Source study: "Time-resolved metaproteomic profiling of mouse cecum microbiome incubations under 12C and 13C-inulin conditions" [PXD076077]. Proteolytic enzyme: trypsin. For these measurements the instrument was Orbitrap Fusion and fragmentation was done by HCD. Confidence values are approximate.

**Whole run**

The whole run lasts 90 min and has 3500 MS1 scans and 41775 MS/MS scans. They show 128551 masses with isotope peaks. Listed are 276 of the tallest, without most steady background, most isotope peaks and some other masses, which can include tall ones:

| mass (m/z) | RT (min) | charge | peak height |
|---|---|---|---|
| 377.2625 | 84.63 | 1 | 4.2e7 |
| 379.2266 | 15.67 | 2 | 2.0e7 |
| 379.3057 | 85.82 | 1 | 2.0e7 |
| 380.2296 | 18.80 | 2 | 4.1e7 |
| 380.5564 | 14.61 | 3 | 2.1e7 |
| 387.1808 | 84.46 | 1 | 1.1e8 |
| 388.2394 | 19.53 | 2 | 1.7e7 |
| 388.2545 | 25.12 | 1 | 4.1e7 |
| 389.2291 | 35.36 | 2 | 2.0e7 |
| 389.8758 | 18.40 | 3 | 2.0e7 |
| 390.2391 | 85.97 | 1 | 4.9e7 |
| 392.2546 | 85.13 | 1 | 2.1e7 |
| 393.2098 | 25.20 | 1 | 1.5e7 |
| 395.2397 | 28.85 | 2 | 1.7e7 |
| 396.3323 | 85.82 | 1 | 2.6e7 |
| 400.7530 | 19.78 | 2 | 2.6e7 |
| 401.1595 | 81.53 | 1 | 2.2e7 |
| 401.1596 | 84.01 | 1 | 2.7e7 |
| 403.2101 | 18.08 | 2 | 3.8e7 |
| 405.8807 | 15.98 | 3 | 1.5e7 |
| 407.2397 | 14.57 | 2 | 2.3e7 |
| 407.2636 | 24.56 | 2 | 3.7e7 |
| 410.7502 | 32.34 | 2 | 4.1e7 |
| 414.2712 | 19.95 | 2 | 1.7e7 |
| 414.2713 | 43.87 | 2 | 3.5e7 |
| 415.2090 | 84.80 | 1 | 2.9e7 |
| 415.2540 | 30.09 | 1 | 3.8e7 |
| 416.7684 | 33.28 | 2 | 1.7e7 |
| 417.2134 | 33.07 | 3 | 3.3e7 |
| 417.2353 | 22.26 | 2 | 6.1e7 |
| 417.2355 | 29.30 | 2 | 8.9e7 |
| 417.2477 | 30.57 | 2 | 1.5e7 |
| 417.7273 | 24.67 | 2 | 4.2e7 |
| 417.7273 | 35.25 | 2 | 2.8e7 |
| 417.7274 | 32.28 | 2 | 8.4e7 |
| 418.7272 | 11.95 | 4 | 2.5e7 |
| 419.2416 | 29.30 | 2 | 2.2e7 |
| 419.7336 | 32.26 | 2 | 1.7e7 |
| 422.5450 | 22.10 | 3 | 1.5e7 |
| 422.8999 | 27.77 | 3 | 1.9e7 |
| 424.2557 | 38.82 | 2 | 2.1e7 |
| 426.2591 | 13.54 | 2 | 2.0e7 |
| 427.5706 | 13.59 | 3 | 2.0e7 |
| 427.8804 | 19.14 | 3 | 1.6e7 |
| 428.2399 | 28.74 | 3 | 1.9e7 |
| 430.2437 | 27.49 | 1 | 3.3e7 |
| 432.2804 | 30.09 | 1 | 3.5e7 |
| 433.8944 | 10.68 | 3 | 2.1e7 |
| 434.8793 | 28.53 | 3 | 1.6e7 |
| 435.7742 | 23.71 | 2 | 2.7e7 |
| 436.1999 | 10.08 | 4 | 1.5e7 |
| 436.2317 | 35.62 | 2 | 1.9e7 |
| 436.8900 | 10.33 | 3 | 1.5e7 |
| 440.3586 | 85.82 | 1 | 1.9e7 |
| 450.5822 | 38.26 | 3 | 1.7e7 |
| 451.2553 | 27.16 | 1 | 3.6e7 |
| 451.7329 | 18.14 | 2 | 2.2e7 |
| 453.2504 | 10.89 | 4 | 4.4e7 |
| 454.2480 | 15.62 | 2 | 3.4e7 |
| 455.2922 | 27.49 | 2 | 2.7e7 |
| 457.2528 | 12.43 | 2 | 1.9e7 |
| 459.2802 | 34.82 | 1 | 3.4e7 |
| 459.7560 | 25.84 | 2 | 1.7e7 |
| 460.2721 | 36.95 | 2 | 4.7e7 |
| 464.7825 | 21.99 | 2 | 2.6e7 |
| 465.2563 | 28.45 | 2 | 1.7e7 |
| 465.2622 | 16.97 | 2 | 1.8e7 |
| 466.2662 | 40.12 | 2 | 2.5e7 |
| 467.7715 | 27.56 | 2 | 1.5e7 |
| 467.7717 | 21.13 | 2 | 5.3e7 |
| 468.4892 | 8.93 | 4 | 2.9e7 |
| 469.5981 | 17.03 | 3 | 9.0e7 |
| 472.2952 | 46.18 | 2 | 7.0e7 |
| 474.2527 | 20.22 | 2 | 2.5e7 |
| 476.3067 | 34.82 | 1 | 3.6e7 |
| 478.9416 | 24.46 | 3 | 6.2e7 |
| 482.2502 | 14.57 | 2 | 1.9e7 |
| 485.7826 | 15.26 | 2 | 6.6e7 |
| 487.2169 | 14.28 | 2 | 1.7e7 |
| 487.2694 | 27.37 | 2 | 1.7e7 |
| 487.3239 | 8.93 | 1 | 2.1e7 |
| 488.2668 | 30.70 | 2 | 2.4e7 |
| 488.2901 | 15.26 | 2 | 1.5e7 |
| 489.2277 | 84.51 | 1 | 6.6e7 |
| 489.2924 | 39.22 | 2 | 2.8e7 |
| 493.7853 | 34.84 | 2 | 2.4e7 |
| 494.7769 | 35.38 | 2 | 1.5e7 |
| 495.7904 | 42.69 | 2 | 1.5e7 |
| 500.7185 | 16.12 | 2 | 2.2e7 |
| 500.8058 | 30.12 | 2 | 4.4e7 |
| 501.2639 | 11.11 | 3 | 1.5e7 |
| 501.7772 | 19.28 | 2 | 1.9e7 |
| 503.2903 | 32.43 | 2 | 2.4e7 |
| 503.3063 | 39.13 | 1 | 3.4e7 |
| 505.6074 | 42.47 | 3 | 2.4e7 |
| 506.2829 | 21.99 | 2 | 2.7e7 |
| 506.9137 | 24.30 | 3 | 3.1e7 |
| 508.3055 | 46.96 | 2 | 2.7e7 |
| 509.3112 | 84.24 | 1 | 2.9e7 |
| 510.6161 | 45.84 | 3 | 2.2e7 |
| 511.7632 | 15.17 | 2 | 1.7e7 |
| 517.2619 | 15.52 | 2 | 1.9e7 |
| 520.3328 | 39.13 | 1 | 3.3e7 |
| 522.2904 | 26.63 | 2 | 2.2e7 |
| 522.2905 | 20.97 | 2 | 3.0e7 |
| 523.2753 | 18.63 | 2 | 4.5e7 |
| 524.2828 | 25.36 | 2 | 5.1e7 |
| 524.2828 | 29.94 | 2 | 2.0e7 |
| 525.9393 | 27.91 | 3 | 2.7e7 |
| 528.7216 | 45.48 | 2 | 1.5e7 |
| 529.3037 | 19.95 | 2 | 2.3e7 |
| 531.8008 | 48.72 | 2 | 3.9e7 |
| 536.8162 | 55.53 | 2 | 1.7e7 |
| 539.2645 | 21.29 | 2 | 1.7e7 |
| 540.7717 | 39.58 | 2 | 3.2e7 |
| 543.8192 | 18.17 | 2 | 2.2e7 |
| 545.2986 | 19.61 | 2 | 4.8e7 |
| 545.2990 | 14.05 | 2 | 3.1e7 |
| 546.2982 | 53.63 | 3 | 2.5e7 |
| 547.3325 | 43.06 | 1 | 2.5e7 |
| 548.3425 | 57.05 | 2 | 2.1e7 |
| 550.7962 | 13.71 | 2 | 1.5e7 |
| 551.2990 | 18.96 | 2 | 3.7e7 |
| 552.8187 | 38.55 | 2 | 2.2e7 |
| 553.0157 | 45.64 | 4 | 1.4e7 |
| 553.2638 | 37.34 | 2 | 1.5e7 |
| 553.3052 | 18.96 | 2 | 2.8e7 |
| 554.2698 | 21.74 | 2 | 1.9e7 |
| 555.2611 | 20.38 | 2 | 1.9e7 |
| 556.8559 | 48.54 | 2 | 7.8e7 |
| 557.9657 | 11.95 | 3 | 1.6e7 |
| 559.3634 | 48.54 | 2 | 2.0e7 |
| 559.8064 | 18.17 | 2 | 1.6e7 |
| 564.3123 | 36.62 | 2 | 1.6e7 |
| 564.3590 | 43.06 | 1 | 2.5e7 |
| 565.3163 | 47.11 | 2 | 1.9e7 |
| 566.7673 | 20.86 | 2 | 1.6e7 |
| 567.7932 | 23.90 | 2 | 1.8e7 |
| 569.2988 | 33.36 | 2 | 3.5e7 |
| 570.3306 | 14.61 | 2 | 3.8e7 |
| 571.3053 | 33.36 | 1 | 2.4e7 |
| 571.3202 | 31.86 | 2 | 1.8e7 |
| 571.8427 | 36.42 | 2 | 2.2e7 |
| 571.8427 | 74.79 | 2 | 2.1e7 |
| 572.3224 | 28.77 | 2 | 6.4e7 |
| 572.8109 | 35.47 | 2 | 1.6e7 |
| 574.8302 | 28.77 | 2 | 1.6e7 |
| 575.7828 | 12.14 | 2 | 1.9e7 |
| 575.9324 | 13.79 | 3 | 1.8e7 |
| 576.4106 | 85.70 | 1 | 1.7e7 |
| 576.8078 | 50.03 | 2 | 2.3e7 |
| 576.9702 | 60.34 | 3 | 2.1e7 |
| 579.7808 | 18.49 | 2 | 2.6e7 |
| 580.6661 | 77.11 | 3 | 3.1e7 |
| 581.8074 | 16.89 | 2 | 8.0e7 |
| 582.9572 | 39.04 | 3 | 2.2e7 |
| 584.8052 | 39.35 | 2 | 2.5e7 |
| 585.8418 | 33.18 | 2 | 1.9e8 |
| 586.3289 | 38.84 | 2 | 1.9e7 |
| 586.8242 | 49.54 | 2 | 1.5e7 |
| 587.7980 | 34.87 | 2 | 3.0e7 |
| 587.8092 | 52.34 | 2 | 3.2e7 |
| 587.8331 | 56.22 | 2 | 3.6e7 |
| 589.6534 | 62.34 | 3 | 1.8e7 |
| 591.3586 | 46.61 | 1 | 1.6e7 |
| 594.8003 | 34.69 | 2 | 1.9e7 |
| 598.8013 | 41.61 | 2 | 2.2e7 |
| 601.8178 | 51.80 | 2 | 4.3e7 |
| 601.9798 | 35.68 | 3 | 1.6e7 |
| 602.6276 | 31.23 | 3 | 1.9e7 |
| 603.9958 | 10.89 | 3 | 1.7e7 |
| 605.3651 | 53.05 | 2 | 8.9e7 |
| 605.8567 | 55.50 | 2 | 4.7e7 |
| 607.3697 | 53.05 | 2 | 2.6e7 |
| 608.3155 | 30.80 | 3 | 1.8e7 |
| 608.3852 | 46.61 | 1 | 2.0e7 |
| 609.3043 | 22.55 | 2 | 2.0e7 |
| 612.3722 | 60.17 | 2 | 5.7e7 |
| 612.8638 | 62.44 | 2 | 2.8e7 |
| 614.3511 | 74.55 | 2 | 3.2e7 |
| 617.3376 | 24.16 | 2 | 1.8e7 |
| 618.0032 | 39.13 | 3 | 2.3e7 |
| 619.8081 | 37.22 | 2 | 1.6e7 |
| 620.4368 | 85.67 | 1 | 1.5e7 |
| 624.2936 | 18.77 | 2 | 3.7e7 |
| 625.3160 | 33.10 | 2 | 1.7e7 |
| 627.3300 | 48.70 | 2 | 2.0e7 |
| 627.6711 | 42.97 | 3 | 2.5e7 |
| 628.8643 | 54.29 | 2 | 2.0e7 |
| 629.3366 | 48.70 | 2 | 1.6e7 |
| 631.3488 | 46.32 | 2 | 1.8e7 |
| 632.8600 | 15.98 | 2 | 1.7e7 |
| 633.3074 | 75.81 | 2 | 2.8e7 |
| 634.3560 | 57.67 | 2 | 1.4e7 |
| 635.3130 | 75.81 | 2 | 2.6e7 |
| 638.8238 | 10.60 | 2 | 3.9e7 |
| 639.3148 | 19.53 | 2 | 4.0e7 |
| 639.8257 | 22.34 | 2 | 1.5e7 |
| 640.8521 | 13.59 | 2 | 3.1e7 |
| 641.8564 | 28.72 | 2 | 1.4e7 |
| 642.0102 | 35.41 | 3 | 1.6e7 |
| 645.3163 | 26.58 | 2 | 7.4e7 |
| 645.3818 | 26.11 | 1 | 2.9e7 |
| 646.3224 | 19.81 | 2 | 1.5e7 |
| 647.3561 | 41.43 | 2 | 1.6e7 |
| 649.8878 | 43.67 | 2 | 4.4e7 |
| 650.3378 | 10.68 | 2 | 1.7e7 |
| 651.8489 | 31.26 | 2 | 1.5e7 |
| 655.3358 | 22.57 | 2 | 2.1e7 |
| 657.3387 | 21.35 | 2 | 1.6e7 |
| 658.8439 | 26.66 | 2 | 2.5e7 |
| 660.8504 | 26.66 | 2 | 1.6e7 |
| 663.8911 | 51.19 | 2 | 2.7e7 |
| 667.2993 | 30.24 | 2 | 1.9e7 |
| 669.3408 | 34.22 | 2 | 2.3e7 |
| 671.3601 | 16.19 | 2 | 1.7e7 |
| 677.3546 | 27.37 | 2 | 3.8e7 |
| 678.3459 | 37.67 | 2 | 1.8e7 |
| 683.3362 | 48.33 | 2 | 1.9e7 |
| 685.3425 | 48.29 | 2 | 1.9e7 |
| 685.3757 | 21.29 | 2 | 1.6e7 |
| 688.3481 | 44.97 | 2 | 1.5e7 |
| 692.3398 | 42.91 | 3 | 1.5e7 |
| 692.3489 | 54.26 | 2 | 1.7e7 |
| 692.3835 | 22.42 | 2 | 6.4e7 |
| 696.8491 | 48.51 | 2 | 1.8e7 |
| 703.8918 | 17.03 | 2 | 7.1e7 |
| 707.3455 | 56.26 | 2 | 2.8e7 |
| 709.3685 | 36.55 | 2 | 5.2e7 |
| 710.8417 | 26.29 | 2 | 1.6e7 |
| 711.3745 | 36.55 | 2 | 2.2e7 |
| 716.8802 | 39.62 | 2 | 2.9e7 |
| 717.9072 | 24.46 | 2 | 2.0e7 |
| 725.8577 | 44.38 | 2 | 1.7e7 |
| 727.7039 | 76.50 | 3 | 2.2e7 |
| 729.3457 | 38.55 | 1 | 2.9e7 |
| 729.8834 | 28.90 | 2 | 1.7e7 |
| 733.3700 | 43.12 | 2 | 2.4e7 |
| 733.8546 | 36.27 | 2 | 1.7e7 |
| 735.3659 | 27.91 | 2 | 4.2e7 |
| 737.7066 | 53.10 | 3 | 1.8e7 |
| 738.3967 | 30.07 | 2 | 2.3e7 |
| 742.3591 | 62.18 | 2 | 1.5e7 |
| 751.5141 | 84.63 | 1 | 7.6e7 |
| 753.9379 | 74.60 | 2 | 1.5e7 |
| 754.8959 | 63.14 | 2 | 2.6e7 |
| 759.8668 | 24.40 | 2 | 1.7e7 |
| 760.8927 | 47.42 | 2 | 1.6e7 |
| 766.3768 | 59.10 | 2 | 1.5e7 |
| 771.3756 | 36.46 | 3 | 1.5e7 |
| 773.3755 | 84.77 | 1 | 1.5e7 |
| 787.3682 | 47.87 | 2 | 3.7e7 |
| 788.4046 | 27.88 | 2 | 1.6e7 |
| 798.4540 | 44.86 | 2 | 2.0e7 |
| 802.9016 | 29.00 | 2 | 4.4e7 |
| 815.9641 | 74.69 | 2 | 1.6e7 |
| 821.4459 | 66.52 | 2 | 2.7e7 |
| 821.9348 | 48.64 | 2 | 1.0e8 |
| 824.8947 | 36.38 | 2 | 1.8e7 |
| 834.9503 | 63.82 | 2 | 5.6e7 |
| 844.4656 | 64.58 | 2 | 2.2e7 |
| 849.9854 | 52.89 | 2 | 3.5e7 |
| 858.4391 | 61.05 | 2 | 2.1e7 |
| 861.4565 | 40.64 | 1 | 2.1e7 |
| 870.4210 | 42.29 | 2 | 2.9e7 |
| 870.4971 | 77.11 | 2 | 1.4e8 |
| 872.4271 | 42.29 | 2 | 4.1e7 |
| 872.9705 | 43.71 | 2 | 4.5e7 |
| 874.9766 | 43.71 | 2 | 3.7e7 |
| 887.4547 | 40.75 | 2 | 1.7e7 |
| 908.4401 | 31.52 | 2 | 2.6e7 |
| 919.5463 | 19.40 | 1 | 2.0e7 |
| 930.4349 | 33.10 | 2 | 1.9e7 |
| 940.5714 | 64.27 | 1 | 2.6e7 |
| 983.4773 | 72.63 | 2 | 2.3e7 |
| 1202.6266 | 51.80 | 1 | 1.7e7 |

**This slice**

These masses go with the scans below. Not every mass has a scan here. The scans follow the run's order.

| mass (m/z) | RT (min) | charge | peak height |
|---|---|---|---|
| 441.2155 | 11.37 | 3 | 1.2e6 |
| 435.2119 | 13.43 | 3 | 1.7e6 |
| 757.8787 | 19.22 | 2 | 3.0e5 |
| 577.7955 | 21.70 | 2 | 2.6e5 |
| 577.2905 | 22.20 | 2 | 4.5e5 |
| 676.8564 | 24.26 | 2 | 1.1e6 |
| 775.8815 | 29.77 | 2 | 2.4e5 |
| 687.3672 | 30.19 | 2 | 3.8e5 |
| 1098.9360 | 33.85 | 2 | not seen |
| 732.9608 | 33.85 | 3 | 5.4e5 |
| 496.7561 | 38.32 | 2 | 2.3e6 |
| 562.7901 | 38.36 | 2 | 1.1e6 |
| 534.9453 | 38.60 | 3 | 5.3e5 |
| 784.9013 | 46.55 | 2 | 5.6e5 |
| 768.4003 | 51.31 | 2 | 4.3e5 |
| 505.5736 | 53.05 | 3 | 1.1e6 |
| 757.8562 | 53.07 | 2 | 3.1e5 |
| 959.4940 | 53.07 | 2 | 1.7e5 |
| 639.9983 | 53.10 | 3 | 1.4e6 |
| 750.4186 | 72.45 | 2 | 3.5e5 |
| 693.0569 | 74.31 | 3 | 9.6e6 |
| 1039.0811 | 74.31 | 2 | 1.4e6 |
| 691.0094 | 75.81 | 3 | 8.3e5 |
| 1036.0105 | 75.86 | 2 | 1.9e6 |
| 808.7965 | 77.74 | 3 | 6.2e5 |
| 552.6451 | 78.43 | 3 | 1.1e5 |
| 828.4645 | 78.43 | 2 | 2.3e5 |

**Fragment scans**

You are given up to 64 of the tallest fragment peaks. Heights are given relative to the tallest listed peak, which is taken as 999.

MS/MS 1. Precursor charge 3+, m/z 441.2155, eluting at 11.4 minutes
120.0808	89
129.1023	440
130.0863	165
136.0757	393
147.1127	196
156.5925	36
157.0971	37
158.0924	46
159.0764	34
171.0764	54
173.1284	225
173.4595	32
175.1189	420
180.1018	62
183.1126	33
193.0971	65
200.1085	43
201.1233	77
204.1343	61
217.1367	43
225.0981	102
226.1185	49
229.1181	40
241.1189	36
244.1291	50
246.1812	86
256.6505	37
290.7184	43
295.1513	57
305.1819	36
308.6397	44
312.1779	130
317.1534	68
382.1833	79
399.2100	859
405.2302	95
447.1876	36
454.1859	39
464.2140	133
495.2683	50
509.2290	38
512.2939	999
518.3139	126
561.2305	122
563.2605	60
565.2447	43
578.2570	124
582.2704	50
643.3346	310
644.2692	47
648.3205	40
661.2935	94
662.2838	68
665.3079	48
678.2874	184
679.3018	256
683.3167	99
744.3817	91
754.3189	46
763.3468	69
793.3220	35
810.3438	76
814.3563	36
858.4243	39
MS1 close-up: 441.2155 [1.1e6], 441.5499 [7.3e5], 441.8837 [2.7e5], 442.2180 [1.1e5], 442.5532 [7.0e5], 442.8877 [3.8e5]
Best hit: KN(+0.98)GYNTMISHR, probability 0.98
Peak annotations:
| m/z | ion |
|---|---|
| 175.12 | y1 |
| 312.18 | y2 |
| 156.59 | y2²⁺ |
| 399.21 | y3 |
| 200.11 | y3²⁺ |
| 512.29 | y4 |
| 256.65 | y4²⁺ |
| 643.33 | y5 |
| 744.38 | y6 |
| 858.42 | y7 |
| 244.13 | b2 |
| 464.21 | b4 |
| 578.26 | b5 |
| 679.30 | b6 |
| 810.34 | b7 |
| 158.09 | y1-NH3 |
| 295.15 | y2-NH3 |
| 382.18 | y3-NH3 |
| 495.27 | y4-NH3 |
| 226.12 | b2-H2O |
| 447.19 | b4-NH3 |
| 561.23 | b5-NH3 |
| 661.29 | b6-H2O |
| 662.28 | b6-NH3 |
| 793.32 | b7-NH3 |
| 173.13 | int IS-CO |
| 183.11 | int IS-H2O |
| 201.12 | int IS |
| 225.10 | int SH |
| 136.08 | imm Y |

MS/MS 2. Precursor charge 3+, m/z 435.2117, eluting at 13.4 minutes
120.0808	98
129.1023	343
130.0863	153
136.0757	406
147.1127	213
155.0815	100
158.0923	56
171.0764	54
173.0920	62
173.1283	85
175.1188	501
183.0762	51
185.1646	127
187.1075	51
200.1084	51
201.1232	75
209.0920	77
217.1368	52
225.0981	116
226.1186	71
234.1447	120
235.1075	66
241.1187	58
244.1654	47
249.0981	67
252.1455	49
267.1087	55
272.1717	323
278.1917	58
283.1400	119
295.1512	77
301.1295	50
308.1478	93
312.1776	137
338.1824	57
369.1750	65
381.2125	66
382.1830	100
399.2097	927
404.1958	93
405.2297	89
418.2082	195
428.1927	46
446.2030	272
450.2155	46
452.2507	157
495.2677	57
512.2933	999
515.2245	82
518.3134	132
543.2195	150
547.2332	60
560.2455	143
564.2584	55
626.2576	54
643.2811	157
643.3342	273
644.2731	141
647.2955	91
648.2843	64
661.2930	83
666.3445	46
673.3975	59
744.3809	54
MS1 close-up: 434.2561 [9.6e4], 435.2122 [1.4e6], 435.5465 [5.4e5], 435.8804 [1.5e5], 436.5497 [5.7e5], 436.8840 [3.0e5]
Against scan 1, the neutral mass is about 18.01 Da lighter. The peaks in common include that scan's y1, y2, y3, y3²⁺, y4, y5 and y6. Shifted by that mass: scan 1's b2 to 226.12, b4 to 446.20, b5 to 560.25, b6 to 661.29.
Best hit: KN(-17.03)GYNTMISHR, probability 0.70
Peak annotations:
| m/z | ion |
|---|---|
| 175.12 | y1 |
| 312.18 | y2 |
| 399.21 | y3 |
| 200.11 | y3²⁺ |
| 512.29 | y4 |
| 643.33 | y5 |
| 744.38 | y6 |
| 226.12 | b2 |
| 283.14 | b3 |
| 446.20 | b4 |
| 560.25 | b5 |
| 661.29 | b6 |
| 158.09 | y1-NH3 |
| 295.15 | y2-NH3 |
| 382.18 | y3-NH3 |
| 495.27 | y4-NH3 |
| 209.09 | b2-NH3 |
| 428.19 | b4-H2O |
| 543.22 | b5-NH3 |
| 643.28 | b6-H2O |
| 644.27 | b6-NH3 |
| 418.21 | a4 |
| 173.13 | int IS-CO |
| 201.12 | int IS |
| 225.10 | int SH |
| 338.18 | int ISH |
| 136.08 | imm Y |

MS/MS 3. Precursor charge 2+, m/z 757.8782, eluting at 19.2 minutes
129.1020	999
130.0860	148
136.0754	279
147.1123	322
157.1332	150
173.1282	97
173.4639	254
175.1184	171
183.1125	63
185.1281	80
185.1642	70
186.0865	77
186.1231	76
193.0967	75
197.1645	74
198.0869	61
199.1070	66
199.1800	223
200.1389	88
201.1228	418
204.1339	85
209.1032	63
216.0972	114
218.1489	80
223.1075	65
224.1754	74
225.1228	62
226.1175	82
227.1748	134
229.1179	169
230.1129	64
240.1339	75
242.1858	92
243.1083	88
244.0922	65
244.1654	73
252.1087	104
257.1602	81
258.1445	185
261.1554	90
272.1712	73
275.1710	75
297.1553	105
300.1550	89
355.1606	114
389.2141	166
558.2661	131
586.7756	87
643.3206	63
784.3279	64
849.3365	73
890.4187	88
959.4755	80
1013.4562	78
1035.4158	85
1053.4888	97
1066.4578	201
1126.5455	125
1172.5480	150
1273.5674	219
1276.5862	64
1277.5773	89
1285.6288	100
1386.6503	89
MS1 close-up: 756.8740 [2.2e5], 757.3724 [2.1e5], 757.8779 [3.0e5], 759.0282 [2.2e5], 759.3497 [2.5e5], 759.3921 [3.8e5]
Best hit: KLGYYDESGINQK, probability 0.99
Peak annotations:
| m/z | ion |
|---|---|
| 147.11 | y1 |
| 275.17 | y2 |
| 389.21 | y3 |
| 890.42 | y8 |
| 1053.49 | y9 |
| 1273.57 | y11 |
| 1386.65 | y12 |
| 242.19 | b2 |
| 1013.46 | b9 |
| 1126.55 | b10 |
| 129.10 | y1-H2O |
| 130.09 | y1-NH3 |
| 257.16 | y2-H2O |
| 258.14 | y2-NH3 |
| 224.18 | b2-H2O |
| 136.08 | imm Y |

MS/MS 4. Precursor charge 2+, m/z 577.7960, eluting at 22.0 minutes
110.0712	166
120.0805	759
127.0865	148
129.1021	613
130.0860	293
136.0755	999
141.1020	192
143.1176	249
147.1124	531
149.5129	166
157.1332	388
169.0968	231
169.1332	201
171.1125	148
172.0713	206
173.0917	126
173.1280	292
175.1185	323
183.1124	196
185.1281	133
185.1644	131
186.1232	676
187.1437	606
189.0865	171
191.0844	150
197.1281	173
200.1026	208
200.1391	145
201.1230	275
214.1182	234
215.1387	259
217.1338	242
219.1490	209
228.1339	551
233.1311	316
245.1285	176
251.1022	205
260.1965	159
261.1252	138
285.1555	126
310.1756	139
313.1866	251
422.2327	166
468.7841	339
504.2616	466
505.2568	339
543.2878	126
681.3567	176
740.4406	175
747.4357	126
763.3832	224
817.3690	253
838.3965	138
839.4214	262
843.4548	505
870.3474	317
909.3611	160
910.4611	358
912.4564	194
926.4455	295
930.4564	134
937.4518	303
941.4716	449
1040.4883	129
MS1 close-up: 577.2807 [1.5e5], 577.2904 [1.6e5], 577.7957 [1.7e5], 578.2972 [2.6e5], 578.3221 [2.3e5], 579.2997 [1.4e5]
Best hit: INYSTADEIK picked at isotope +1, probability 0.90
Peak annotations:
| m/z | ion |
|---|---|
| 147.11 | y1 |
| 260.20 | y2 |
| 504.26 | y4 |
| 763.38 | y7 |
| 926.45 | y8 |
| 1040.49 | y9 |
| 228.13 | b2 |
| 129.10 | y1-H2O |
| 130.09 | y1-NH3 |
| 200.14 | a2 |
| 136.08 | imm Y |

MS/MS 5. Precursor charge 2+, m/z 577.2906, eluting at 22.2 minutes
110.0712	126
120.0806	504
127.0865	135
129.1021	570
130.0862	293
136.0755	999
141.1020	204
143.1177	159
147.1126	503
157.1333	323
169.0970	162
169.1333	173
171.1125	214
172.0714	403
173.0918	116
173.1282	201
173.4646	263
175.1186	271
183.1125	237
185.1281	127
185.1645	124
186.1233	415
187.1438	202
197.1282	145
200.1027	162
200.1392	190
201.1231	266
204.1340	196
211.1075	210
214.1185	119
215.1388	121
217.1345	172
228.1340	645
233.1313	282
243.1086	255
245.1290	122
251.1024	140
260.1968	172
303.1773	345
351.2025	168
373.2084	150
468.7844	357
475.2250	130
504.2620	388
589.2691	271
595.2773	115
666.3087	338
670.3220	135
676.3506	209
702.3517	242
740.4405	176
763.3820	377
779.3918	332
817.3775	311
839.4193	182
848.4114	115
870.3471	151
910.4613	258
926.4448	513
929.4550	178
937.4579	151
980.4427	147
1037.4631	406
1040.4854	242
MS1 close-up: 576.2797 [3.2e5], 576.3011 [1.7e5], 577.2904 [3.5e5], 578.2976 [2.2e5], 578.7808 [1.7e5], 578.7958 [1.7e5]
Best hit: INYSTADEIK, probability 0.99
Peak annotations:
| m/z | ion |
|---|---|
| 147.11 | y1 |
| 260.20 | y2 |
| 504.26 | y4 |
| 676.35 | y6 |
| 763.38 | y7 |
| 926.44 | y8 |
| 1040.49 | y9 |
| 228.13 | b2 |
| 129.10 | y1-H2O |
| 130.09 | y1-NH3 |
| 211.11 | b2-NH3 |
| 200.14 | a2 |
| 136.08 | imm Y |

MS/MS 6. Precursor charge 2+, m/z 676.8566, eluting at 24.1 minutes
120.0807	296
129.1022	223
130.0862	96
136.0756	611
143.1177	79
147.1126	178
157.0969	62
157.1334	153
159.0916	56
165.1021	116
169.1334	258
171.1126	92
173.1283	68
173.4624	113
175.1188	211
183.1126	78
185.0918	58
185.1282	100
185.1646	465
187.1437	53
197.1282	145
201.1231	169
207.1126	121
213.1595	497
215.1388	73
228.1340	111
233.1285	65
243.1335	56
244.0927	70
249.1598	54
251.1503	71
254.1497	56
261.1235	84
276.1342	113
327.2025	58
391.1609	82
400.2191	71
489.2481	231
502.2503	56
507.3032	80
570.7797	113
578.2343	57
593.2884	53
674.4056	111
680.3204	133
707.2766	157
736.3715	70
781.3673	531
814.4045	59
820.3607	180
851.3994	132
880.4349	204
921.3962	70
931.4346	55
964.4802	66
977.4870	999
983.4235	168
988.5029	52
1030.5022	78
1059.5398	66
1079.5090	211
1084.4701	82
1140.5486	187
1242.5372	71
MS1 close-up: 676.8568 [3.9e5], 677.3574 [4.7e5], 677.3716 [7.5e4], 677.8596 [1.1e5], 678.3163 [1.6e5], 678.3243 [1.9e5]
Best hit: VLYPVTSSETTR, probability 0.99
Peak annotations:
| m/z | ion |
|---|---|
| 175.12 | y1 |
| 593.29 | y5 |
| 680.32 | y6 |
| 781.37 | y7 |
| 880.43 | y8 |
| 977.49 | y9 |
| 489.25 | y9²⁺ |
| 1140.55 | y10 |
| 570.78 | y10²⁺ |
| 213.16 | b2 |
| 1059.54 | b10-H2O |
| 185.16 | a2 |
| 169.13 | int PV-CO |
| 173.13 | int VT-CO |
| 183.11 | int VT-H2O |
| 197.13 | int PV |
| 201.12 | int VT |
| 233.13 | int YP-CO |
| 261.12 | int YP |
| 136.08 | imm Y |
Likely interfering peptide: FQDIDNDFGKR [z=2] - b2 276.13, b3 391.16, y4 507.30, y6 736.37, y7 851.40, y8 964.48, y9 1079.51

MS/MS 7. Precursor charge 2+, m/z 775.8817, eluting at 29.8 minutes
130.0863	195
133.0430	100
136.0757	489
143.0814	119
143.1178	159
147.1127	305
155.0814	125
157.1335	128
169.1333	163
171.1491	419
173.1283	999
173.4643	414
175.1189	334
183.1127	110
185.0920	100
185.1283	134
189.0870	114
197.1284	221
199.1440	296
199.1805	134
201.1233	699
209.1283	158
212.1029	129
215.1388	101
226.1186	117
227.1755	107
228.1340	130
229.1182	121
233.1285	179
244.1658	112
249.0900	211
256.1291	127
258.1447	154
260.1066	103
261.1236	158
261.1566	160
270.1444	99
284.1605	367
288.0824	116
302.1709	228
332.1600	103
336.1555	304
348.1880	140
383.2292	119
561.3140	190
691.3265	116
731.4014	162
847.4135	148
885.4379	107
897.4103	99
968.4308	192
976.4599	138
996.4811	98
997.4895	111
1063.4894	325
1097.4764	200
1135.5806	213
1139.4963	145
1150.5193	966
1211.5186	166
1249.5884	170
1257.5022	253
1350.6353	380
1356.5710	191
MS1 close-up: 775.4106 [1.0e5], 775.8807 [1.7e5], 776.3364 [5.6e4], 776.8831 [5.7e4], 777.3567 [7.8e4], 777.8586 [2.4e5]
Best hit: TVTVSSEETEEALR, probability 0.99
Peak annotations:
| m/z | ion |
|---|---|
| 175.12 | y1 |
| 847.41 | y7 |
| 976.46 | y8 |
| 1150.52 | y10 |
| 1249.59 | y11 |
| 1350.64 | y12 |
| 201.12 | b2 |
| 302.17 | b3 |
| 1063.49 | b10 |
| 183.11 | b2-H2O |
| 284.16 | b3-H2O |
| 383.23 | b4-H2O |
| 173.13 | a2 |

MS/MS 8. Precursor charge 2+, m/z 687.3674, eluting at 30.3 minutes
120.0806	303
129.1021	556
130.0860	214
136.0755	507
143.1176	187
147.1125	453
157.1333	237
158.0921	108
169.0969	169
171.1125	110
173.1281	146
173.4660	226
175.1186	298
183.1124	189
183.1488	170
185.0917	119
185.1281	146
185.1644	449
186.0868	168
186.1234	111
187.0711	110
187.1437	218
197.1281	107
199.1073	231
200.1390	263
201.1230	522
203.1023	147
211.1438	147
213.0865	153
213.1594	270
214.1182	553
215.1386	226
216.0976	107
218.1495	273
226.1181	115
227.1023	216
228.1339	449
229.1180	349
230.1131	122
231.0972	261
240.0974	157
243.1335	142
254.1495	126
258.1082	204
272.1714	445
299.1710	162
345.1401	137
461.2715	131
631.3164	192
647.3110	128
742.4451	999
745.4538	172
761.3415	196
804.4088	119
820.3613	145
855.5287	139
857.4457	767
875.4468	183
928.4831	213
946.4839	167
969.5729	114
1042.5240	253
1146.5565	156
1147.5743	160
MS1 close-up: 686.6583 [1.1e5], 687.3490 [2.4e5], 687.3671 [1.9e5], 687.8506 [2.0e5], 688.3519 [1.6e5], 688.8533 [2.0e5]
Best hit: SSTENLPAIAATAK, probability 0.90
Peak annotations:
| m/z | ion |
|---|---|
| 147.11 | y1 |
| 218.15 | y2 |
| 461.27 | y5 |
| 742.45 | y8 |
| 855.53 | y9 |
| 969.57 | y10 |
| 129.10 | y1-H2O |
| 130.09 | y1-NH3 |
| 200.14 | y2-H2O |
| 201.12 | y2-NH3 |
| 258.11 | b3-H2O |

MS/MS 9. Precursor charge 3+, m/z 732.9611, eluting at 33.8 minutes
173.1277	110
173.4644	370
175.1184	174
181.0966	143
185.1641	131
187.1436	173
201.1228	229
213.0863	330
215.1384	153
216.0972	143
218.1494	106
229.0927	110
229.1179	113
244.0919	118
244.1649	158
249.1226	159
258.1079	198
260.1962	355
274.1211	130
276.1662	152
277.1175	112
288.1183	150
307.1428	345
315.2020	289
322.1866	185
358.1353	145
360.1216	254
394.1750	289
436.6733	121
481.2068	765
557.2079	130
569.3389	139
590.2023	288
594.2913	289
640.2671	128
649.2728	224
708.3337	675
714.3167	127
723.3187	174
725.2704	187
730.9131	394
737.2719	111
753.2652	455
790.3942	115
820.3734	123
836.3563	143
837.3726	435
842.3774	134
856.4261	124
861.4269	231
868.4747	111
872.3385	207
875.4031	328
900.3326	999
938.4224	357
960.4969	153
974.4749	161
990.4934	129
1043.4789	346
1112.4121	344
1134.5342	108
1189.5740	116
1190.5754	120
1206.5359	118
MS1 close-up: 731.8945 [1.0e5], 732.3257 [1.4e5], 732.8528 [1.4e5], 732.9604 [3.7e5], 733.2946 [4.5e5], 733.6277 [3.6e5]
Best hit: YC(+57.02)EHYFPDM(+15.99)TENLSSC(+57.02)K, probability 0.99
Peak annotations:
| m/z | ion |
|---|---|
| 307.14 | y2 |
| 394.18 | y3 |
| 481.21 | y4 |
| 594.29 | y5 |
| 708.33 | y6 |
| 837.37 | y7 |
| 938.42 | y8 |
| 649.27 | y11²⁺ |
| 590.20 | b4 |
| 753.27 | b5 |
| 900.33 | b6 |
| 1112.41 | b8 |
| 640.27 | y11-H2O²⁺ |
| 725.27 | a5 |
| 872.34 | a6 |
| 360.12 | int PDM(+15.99) |

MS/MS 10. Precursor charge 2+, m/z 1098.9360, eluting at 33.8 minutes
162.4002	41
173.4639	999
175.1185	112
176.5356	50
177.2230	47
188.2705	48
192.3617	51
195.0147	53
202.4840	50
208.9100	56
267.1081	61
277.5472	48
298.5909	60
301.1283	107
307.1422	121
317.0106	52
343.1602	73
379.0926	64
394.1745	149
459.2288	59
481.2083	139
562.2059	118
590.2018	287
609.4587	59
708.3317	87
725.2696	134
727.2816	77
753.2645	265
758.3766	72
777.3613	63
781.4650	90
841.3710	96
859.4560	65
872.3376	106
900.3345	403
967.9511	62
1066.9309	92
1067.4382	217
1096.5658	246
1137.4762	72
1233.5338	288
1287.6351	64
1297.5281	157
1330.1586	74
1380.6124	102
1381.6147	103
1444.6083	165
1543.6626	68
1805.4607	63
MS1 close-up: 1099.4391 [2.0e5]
Same neutral mass as scan 9, in a different charge state and at about the same time. Shared peaks include scan 9's b4, b5, b6, y2, y3, y4 and y6.
Best hit: YC(+57.02)EHYFPDM(+15.99)TENLSSC(+57.02)K, probability 0.90
Peak annotations:
| m/z | ion |
|---|---|
| 307.14 | y2 |
| 394.17 | y3 |
| 481.21 | y4 |
| 708.33 | y6 |
| 1297.53 | y11 |
| 1444.61 | y12 |
| 590.20 | b4 |
| 753.26 | b5 |
| 900.33 | b6 |
| 1067.44 | y9-H2O |
| 1233.53 | y11-CH4SO |
| 1380.61 | y12-CH4SO |
| 1543.66 | y13-CH4SO |
| 562.21 | a4 |
| 725.27 | a5 |
| 872.34 | a6 |
| 1066.93 | prec-CH4SO²⁺ |
| 1381.61 | y12-CH4SO+i |

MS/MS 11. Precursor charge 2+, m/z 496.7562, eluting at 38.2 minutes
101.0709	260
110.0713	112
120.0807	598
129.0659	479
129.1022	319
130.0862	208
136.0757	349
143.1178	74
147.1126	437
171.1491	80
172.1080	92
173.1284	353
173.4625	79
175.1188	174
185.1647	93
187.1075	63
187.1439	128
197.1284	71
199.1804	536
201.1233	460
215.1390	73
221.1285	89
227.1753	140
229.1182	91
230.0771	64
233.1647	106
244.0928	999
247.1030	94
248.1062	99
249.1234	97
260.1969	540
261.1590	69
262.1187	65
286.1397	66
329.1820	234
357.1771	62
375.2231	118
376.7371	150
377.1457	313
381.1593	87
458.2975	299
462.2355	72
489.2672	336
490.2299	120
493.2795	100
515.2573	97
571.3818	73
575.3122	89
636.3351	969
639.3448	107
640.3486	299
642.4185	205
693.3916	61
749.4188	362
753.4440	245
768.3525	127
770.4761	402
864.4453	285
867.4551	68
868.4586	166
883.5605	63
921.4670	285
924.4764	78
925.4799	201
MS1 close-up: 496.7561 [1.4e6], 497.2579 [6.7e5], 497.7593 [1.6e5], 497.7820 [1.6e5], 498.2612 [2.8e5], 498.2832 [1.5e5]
Best hit: AGDLFNDIK, probability 0.99
Peak annotations:
| m/z | ion |
|---|---|
| 147.11 | y1 |
| 260.20 | y2 |
| 375.22 | y3 |
| 489.27 | y4 |
| 636.34 | y5 |
| 749.42 | y6 |
| 864.45 | y7 |
| 921.47 | y8 |
| 129.07 | b2 |
| 244.09 | b3 |
| 357.18 | b4 |
| 129.10 | y1-H2O |
| 130.09 | y1-NH3 |
| 101.07 | a2 |
| 329.18 | a4 |
| 201.12 | int DL-CO |
| 229.12 | int DL |
| 230.08 | int ND |
| 233.16 | int LF-CO |
| 261.16 | int LF |
| 262.12 | int FN |
| 286.14 | int GDL |
| 377.15 | int FND |
| 490.23 | int DLFN |
| 120.08 | imm F |

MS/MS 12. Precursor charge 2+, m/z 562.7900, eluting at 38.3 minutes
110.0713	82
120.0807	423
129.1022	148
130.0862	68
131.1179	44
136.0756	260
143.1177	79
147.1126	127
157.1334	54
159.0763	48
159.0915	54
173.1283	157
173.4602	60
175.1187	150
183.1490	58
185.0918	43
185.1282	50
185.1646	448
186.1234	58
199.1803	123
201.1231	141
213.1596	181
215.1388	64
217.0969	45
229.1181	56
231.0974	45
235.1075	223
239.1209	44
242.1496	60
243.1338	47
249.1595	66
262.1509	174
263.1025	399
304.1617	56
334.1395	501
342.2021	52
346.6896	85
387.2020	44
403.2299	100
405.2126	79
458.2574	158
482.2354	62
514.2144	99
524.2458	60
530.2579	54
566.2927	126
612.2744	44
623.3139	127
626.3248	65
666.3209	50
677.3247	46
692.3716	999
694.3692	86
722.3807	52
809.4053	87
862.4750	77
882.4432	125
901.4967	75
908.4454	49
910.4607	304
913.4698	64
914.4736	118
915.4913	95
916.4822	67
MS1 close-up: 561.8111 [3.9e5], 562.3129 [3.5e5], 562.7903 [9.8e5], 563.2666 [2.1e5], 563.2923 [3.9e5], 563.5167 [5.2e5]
Best hit: no peptide assigned

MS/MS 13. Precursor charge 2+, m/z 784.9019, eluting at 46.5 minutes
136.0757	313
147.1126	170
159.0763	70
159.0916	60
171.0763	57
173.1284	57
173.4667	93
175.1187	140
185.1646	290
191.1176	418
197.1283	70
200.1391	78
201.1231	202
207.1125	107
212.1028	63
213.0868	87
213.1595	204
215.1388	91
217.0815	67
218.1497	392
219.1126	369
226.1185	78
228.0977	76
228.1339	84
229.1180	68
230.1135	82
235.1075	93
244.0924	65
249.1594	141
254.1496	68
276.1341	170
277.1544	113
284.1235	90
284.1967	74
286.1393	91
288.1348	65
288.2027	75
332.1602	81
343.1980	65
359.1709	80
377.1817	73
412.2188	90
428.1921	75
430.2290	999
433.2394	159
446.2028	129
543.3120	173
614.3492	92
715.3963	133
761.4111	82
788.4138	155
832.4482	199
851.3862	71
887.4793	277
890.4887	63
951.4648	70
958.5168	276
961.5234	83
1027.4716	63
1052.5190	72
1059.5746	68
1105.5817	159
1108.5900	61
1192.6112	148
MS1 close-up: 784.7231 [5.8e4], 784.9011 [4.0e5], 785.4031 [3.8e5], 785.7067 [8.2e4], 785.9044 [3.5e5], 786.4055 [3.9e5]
Best hit: FAGTSFATATALPDAK, probability 0.99
Peak annotations:
| m/z | ion |
|---|---|
| 147.11 | y1 |
| 218.15 | y2 |
| 430.23 | y4 |
| 543.31 | y5 |
| 614.35 | y6 |
| 715.40 | y7 |
| 887.48 | y9 |
| 958.52 | y10 |
| 1105.58 | y11 |
| 1192.61 | y12 |
| 219.11 | b2 |
| 276.13 | b3 |
| 377.18 | b4 |
| 200.14 | y2-H2O |
| 201.12 | y2-NH3 |
| 412.22 | y4-H2O |
| 359.17 | b4-H2O |
| 446.20 | b5-H2O |
| 191.12 | a2 |
| 159.08 | int GT |
| 207.11 | int SF-CO |
| 212.10 | int AGT-H2O |
| 213.09 | int PD |
| 230.11 | int AGT |
| 235.11 | int SF |
| 284.12 | int PDA |

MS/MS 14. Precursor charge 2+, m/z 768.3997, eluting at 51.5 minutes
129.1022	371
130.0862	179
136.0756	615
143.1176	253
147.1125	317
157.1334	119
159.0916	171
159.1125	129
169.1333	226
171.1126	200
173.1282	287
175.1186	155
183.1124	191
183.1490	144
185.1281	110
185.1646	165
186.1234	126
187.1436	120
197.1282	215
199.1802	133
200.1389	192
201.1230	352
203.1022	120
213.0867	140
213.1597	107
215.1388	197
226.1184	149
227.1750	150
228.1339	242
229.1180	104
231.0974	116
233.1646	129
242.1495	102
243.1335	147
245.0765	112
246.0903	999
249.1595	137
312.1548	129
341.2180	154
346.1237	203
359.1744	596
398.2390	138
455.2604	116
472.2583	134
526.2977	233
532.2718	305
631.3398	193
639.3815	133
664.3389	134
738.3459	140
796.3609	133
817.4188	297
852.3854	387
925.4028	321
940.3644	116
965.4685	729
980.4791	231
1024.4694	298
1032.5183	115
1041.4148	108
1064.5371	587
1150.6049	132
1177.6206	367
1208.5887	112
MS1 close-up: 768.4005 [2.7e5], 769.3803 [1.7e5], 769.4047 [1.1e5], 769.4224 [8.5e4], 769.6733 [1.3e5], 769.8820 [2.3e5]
Best hit: MNILVLNC(+57.02)GSSSLK, probability 0.50; else MNILVINC(+57.02)GSSSLK, probability 0.50
Peak annotations for the first candidate:
| m/z | ion |
|---|---|
| 147.11 | y1 |
| 738.35 | y7 |
| 852.39 | y8 |
| 965.47 | y9 |
| 1064.54 | y10 |
| 1177.62 | y11 |
| 246.09 | b2 |
| 359.17 | b3 |
| 472.26 | b4 |
| 129.10 | y1-H2O |
| 130.09 | y1-NH3 |
| 341.22 | int NIL |

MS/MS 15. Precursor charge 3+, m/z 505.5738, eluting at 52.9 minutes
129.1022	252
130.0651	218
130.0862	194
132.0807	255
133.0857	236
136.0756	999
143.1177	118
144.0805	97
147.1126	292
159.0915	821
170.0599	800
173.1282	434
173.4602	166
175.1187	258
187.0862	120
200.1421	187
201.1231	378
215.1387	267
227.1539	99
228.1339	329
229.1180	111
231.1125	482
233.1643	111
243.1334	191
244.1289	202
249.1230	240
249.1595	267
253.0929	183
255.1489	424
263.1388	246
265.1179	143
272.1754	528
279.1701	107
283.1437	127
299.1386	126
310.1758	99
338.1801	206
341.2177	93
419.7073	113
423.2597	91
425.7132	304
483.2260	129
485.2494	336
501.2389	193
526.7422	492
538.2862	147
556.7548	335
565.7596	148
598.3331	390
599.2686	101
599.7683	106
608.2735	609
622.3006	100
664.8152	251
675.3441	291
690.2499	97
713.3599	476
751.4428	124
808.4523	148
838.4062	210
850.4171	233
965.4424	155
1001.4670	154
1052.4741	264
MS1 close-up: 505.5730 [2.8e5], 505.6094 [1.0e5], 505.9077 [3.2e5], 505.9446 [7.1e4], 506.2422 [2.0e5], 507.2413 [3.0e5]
Best hit: WLYSDHDIFYR, probability 0.99
Peak annotations:
| m/z | ion |
|---|---|
| 175.12 | y1 |
| 338.18 | y2 |
| 485.25 | y3 |
| 598.33 | y4 |
| 713.36 | y5 |
| 850.42 | y6 |
| 425.71 | y6²⁺ |
| 965.44 | y7 |
| 483.23 | y7²⁺ |
| 1052.47 | y8 |
| 526.74 | y8²⁺ |
| 608.27 | y9²⁺ |
| 664.82 | y10²⁺ |
| 599.27 | y9-H2O²⁺ |
| 272.18 | a2 |
| 201.12 | int DI-CO |
| 229.12 | int DI |
| 253.09 | int DH |
| 136.08 | imm Y |
| 159.09 | imm W |
| 599.77 | y9-H2O²⁺+i |

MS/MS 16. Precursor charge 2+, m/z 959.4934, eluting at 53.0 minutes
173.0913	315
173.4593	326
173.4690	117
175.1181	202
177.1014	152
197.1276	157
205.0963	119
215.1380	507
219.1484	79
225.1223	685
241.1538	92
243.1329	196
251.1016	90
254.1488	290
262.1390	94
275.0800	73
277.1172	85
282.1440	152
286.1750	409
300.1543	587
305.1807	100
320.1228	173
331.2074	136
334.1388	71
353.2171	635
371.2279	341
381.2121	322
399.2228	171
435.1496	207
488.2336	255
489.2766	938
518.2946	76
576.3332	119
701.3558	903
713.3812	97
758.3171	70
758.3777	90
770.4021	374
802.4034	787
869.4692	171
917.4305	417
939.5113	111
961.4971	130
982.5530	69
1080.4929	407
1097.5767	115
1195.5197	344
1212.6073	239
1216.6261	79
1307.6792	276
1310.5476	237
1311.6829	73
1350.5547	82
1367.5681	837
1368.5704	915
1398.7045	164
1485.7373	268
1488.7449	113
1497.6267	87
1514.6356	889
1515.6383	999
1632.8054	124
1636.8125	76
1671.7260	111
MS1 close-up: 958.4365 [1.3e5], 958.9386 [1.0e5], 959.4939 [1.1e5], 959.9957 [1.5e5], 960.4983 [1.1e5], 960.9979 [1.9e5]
Best hit: TALFSSVDDIVGPKPEDK, probability 0.99
Peak annotations:
| m/z | ion |
|---|---|
| 262.14 | y2 |
| 488.23 | y4 |
| 713.38 | y6 |
| 770.40 | y7 |
| 869.47 | y8 |
| 982.55 | y9 |
| 1097.58 | y10 |
| 1212.61 | y11 |
| 1311.68 | y12 |
| 1398.70 | y13 |
| 1485.74 | y14 |
| 1632.81 | y15 |
| 173.09 | b2 |
| 286.18 | b3 |

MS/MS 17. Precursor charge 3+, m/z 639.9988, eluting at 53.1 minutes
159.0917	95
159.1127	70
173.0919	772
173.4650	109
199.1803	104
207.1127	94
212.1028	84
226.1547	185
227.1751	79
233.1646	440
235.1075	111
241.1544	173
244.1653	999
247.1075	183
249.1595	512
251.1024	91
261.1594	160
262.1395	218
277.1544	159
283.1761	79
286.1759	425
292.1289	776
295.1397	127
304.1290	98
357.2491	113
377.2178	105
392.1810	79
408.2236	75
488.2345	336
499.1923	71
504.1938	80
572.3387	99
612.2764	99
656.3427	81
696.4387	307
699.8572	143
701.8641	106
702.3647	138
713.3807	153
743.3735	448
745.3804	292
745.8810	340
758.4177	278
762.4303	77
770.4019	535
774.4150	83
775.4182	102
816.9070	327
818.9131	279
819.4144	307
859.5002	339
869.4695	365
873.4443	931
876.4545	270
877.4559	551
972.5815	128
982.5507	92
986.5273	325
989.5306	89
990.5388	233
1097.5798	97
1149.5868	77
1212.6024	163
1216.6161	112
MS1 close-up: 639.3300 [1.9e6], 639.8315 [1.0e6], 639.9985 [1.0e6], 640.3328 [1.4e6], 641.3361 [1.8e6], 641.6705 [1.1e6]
The same neutral mass as scan 16, at another charge and at about the same time. Shared peaks include scan 16's y2, y4, y6, y7, y8, y9, y10 and y11.
Best hit: TALFSSVDDIVGPKPEDK, probability 0.99
Peak annotations:
| m/z | ion |
|---|---|
| 262.14 | y2 |
| 488.23 | y4 |
| 713.38 | y6 |
| 770.40 | y7 |
| 869.47 | y8 |
| 982.55 | y9 |
| 1097.58 | y10 |
| 1212.60 | y11 |
| 656.34 | y12²⁺ |
| 699.86 | y13²⁺ |
| 743.37 | y14²⁺ |
| 816.91 | y15²⁺ |
| 873.44 | y16²⁺ |
| 173.09 | b2 |
| 286.18 | b3 |
| 283.18 | int GPK |
Likely interfering peptide: GAYIDWNTLPK [z=2] - y2 244.17, b3 292.13, y3 357.25, y5 572.34, y6 758.42, y8 986.53, y9 1149.59

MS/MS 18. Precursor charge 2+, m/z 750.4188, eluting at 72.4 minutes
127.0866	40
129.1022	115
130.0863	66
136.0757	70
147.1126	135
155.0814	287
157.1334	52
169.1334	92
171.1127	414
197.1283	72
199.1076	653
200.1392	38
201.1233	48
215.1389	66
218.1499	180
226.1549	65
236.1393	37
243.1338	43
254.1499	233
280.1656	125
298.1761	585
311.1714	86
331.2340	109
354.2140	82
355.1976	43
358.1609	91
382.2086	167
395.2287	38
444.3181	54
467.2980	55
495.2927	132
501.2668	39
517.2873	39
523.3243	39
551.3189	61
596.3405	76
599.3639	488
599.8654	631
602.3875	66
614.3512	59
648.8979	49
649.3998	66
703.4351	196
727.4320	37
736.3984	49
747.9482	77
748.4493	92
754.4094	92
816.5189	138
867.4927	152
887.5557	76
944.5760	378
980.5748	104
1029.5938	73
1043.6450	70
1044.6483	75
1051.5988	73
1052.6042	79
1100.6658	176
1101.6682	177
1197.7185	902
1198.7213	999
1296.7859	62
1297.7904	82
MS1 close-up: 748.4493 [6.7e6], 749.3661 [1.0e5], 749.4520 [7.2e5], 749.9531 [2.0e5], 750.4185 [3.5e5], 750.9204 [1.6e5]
Best hit: LEDISALNVGDLIK, probability 0.90
Peak annotations:
| m/z | ion |
|---|---|
| 147.11 | y1 |
| 1029.59 | y10 |
| 243.13 | b2 |
| 358.16 | b3 |
| 129.10 | y1-H2O |
| 130.09 | y1-NH3 |
| 215.14 | a2 |

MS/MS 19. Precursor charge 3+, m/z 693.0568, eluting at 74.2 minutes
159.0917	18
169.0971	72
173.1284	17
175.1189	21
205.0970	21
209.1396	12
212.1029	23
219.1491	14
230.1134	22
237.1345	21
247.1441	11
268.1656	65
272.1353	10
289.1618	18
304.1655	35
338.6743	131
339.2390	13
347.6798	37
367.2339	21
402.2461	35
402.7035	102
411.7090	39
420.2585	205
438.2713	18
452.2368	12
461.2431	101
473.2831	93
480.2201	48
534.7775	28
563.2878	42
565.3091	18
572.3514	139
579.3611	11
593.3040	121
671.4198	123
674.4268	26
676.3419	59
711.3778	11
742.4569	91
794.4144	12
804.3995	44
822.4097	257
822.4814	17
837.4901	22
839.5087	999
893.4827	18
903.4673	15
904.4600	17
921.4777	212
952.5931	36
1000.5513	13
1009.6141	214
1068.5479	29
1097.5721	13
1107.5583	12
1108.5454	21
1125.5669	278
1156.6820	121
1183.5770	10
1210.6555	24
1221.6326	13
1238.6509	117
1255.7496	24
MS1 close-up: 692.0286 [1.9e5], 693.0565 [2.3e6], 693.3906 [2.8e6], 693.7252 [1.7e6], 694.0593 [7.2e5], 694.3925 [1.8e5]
Best hit: unassigned

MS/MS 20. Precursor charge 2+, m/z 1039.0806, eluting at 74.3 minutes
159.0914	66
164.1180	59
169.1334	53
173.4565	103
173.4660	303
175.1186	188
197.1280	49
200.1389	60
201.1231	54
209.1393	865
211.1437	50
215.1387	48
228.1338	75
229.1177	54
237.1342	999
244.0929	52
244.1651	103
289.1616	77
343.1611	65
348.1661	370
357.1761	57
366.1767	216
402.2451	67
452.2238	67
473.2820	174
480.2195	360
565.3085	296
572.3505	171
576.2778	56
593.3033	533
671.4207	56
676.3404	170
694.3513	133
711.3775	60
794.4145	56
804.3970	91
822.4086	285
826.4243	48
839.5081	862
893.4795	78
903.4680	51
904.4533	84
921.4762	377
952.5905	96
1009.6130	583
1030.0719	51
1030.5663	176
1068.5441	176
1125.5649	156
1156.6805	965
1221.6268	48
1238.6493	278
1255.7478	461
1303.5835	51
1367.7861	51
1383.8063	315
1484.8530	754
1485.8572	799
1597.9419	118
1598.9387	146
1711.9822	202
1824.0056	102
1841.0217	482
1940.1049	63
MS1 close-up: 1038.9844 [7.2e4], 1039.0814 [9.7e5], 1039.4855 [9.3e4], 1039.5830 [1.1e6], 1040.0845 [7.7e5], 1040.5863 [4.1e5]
Best hit: no peptide assigned

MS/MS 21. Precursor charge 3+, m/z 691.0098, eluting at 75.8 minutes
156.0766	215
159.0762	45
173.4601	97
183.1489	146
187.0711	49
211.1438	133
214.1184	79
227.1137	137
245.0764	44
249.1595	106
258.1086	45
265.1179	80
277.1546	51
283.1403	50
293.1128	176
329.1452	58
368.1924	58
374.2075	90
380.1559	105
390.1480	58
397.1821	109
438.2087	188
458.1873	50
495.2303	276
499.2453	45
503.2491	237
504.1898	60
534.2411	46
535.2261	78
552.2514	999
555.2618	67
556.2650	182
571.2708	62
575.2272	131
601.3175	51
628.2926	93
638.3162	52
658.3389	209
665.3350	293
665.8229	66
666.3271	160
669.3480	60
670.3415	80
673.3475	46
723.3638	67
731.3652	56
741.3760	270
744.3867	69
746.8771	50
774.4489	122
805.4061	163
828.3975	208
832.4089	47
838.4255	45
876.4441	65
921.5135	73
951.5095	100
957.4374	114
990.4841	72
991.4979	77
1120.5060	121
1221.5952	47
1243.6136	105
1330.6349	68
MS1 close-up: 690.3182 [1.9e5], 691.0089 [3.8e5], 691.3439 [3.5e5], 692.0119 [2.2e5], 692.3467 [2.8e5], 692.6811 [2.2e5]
Best hit: AAADELGLPLYEYLGGPNAH, probability 0.99
Peak annotations:
| m/z | ion |
|---|---|
| 156.08 | y1 |
| 227.11 | y2 |
| 438.21 | y4 |
| 495.23 | y5 |
| 552.25 | y6 |
| 665.34 | y7 |
| 828.40 | y8 |
| 957.44 | y9 |
| 1120.51 | y10 |
| 1330.63 | y12 |
| 665.82 | y12²⁺ |
| 214.12 | b3 |
| 329.15 | b4 |
| 458.19 | b5 |
| 571.27 | b6 |
| 628.29 | b7 |
| 741.38 | b8 |
| 838.43 | b9 |
| 951.51 | b10 |
| 1243.61 | b12 |
| 535.23 | y6-NH3 |
| 723.36 | b8-H2O |
| 159.08 | int AD-CO |
| 183.15 | int LP-CO |
| 187.07 | int AD |
| 211.14 | int LP |
| 245.08 | int DE |
| 249.16 | int LY-CO |
| 258.11 | int AAD |
| 265.12 | int YE-CO |
| 277.15 | int LY |
| 283.14 | int PNA |
| 293.11 | int YE |
| 374.21 | int PLY |
| 503.25 | int PLYE |

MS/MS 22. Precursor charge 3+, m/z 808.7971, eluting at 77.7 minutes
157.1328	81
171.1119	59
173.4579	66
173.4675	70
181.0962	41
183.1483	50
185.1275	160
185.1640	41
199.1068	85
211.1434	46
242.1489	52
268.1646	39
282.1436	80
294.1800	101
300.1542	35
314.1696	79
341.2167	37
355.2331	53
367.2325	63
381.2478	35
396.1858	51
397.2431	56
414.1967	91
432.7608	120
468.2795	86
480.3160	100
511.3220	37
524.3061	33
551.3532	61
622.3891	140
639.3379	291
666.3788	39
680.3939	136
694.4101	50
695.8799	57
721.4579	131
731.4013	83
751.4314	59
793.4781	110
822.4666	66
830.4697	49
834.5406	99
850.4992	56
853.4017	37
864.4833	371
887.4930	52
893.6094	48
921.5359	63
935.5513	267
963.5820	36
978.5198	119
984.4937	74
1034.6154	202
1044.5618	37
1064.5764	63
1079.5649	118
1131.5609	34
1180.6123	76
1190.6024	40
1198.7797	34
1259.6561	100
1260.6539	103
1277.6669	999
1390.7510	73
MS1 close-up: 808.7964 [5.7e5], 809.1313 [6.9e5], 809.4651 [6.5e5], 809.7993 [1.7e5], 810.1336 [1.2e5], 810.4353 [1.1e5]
Best hit: IAEPIGVIAAVIPTTNPTSTAIFK, probability 0.98
Peak annotations:
| m/z | ion |
|---|---|
| 294.18 | y2 |
| 666.38 | y6 |
| 864.48 | y8 |
| 978.52 | y9 |
| 1079.56 | y10 |
| 1180.61 | y11 |
| 1277.67 | y12 |
| 639.34 | y12²⁺ |
| 1390.75 | y13 |
| 695.88 | y13²⁺ |
| 185.13 | b2 |
| 314.17 | b3 |
| 524.31 | b5 |
| 680.39 | b7 |
| 793.48 | b8 |
| 935.55 | b10 |
| 1034.62 | b11 |
| 1259.66 | y12-H2O |
| 157.13 | a2 |
| 171.11 | int IG |
| 181.10 | int PT-H2O |
| 183.15 | int PI-CO |
| 199.11 | int PT |
| 211.14 | int PI |
| 242.15 | int AAV |
| 268.16 | int PIG |
| 282.14 | int PTT-H2O |
| 300.15 | int PTT |
| 341.22 | int GVIA |
| 355.23 | int VIAA |
| 367.23 | int PIGV |
| 381.25 | int AVIP |
| 414.20 | int PTTN |
| 480.32 | int PIGVI |
| 551.35 | int PIGVIA |
| 1260.65 | y12-H2O+i |

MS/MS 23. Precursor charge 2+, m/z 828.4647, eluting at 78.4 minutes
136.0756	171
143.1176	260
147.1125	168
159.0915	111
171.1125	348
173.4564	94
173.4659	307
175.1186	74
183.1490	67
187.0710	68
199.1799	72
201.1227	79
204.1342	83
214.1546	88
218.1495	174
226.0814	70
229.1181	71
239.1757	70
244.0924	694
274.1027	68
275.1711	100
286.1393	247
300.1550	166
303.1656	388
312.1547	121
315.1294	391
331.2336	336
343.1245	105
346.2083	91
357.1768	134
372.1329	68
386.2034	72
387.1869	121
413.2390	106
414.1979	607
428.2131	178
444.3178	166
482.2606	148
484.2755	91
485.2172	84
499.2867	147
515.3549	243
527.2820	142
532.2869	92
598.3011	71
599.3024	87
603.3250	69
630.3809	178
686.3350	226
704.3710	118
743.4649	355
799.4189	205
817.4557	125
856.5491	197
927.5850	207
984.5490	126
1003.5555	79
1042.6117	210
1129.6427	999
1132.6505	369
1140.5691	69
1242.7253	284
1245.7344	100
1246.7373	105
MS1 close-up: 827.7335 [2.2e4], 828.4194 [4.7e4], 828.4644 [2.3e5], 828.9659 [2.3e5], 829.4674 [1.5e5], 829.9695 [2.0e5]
Best hit: VADQISDAILDAILAK, probability 0.99
Peak annotations:
| m/z | ion |
|---|---|
| 147.11 | y1 |
| 218.15 | y2 |
| 331.23 | y3 |
| 444.32 | y4 |
| 515.35 | y5 |
| 630.38 | y6 |
| 743.46 | y7 |
| 856.55 | y8 |
| 927.59 | y9 |
| 1042.61 | y10 |
| 1129.64 | y11 |
| 1242.73 | y12 |
| 171.11 | b2 |
| 286.14 | b3 |
| 414.20 | b4 |
| 527.28 | b5 |
| 201.12 | y2-NH3 |
| 143.12 | a2 |
| 386.20 | a4 |
| 499.29 | a5 |
| 187.07 | int AD |
| 229.12 | int LD |
| 244.09 | int DQ |
| 274.10 | int SDA |
| 300.16 | int DAI |
| 315.13 | int ADQ |
| 357.18 | int DQI |
| 387.19 | int ISDA |
| 413.24 | int DAIL |
| 428.21 | int ADQI |

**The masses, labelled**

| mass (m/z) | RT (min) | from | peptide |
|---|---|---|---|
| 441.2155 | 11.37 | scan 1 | KN(+0.98)GYNTMISHR |
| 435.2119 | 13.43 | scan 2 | KN(-17.03)GYNTMISHR (uncertain) |
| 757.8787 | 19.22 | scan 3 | KLGYYDESGINQK |
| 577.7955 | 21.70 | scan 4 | INYSTADEIK picked at isotope +1 |
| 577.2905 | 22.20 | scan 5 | INYSTADEIK |
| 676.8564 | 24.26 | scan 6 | VLYPVTSSETTR |
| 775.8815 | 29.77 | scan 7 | TVTVSSEETEEALR |
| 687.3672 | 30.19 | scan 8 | SSTENLPAIAATAK |
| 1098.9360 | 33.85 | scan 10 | YC(+57.02)EHYFPDM(+15.99)TENLSSC(+57.02)K |
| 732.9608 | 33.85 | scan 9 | YC(+57.02)EHYFPDM(+15.99)TENLSSC(+57.02)K |
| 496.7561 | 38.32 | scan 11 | AGDLFNDIK |
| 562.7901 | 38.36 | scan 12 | not assigned |
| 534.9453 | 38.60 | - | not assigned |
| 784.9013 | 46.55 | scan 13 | FAGTSFATATALPDAK |
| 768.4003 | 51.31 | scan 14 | MNILVLNC(+57.02)GSSSLK (I or L uncertain) |
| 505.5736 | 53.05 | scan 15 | WLYSDHDIFYR |
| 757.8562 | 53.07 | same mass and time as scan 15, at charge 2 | WLYSDHDIFYR |
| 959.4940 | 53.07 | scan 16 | TALFSSVDDIVGPKPEDK |
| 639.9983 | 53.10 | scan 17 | TALFSSVDDIVGPKPEDK |
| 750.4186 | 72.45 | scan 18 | LEDISALNVGDLIK |
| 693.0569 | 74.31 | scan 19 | not assigned |
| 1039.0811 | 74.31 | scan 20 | not assigned |
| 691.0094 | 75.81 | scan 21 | AAADELGLPLYEYLGGPNAH |
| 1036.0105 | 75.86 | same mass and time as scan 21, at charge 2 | AAADELGLPLYEYLGGPNAH |
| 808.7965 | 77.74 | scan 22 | IAEPIGVIAAVIPTTNPTSTAIFK |
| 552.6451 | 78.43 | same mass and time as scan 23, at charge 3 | VADQISDAILDAILAK |
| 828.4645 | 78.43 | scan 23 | VADQISDAILDAILAK |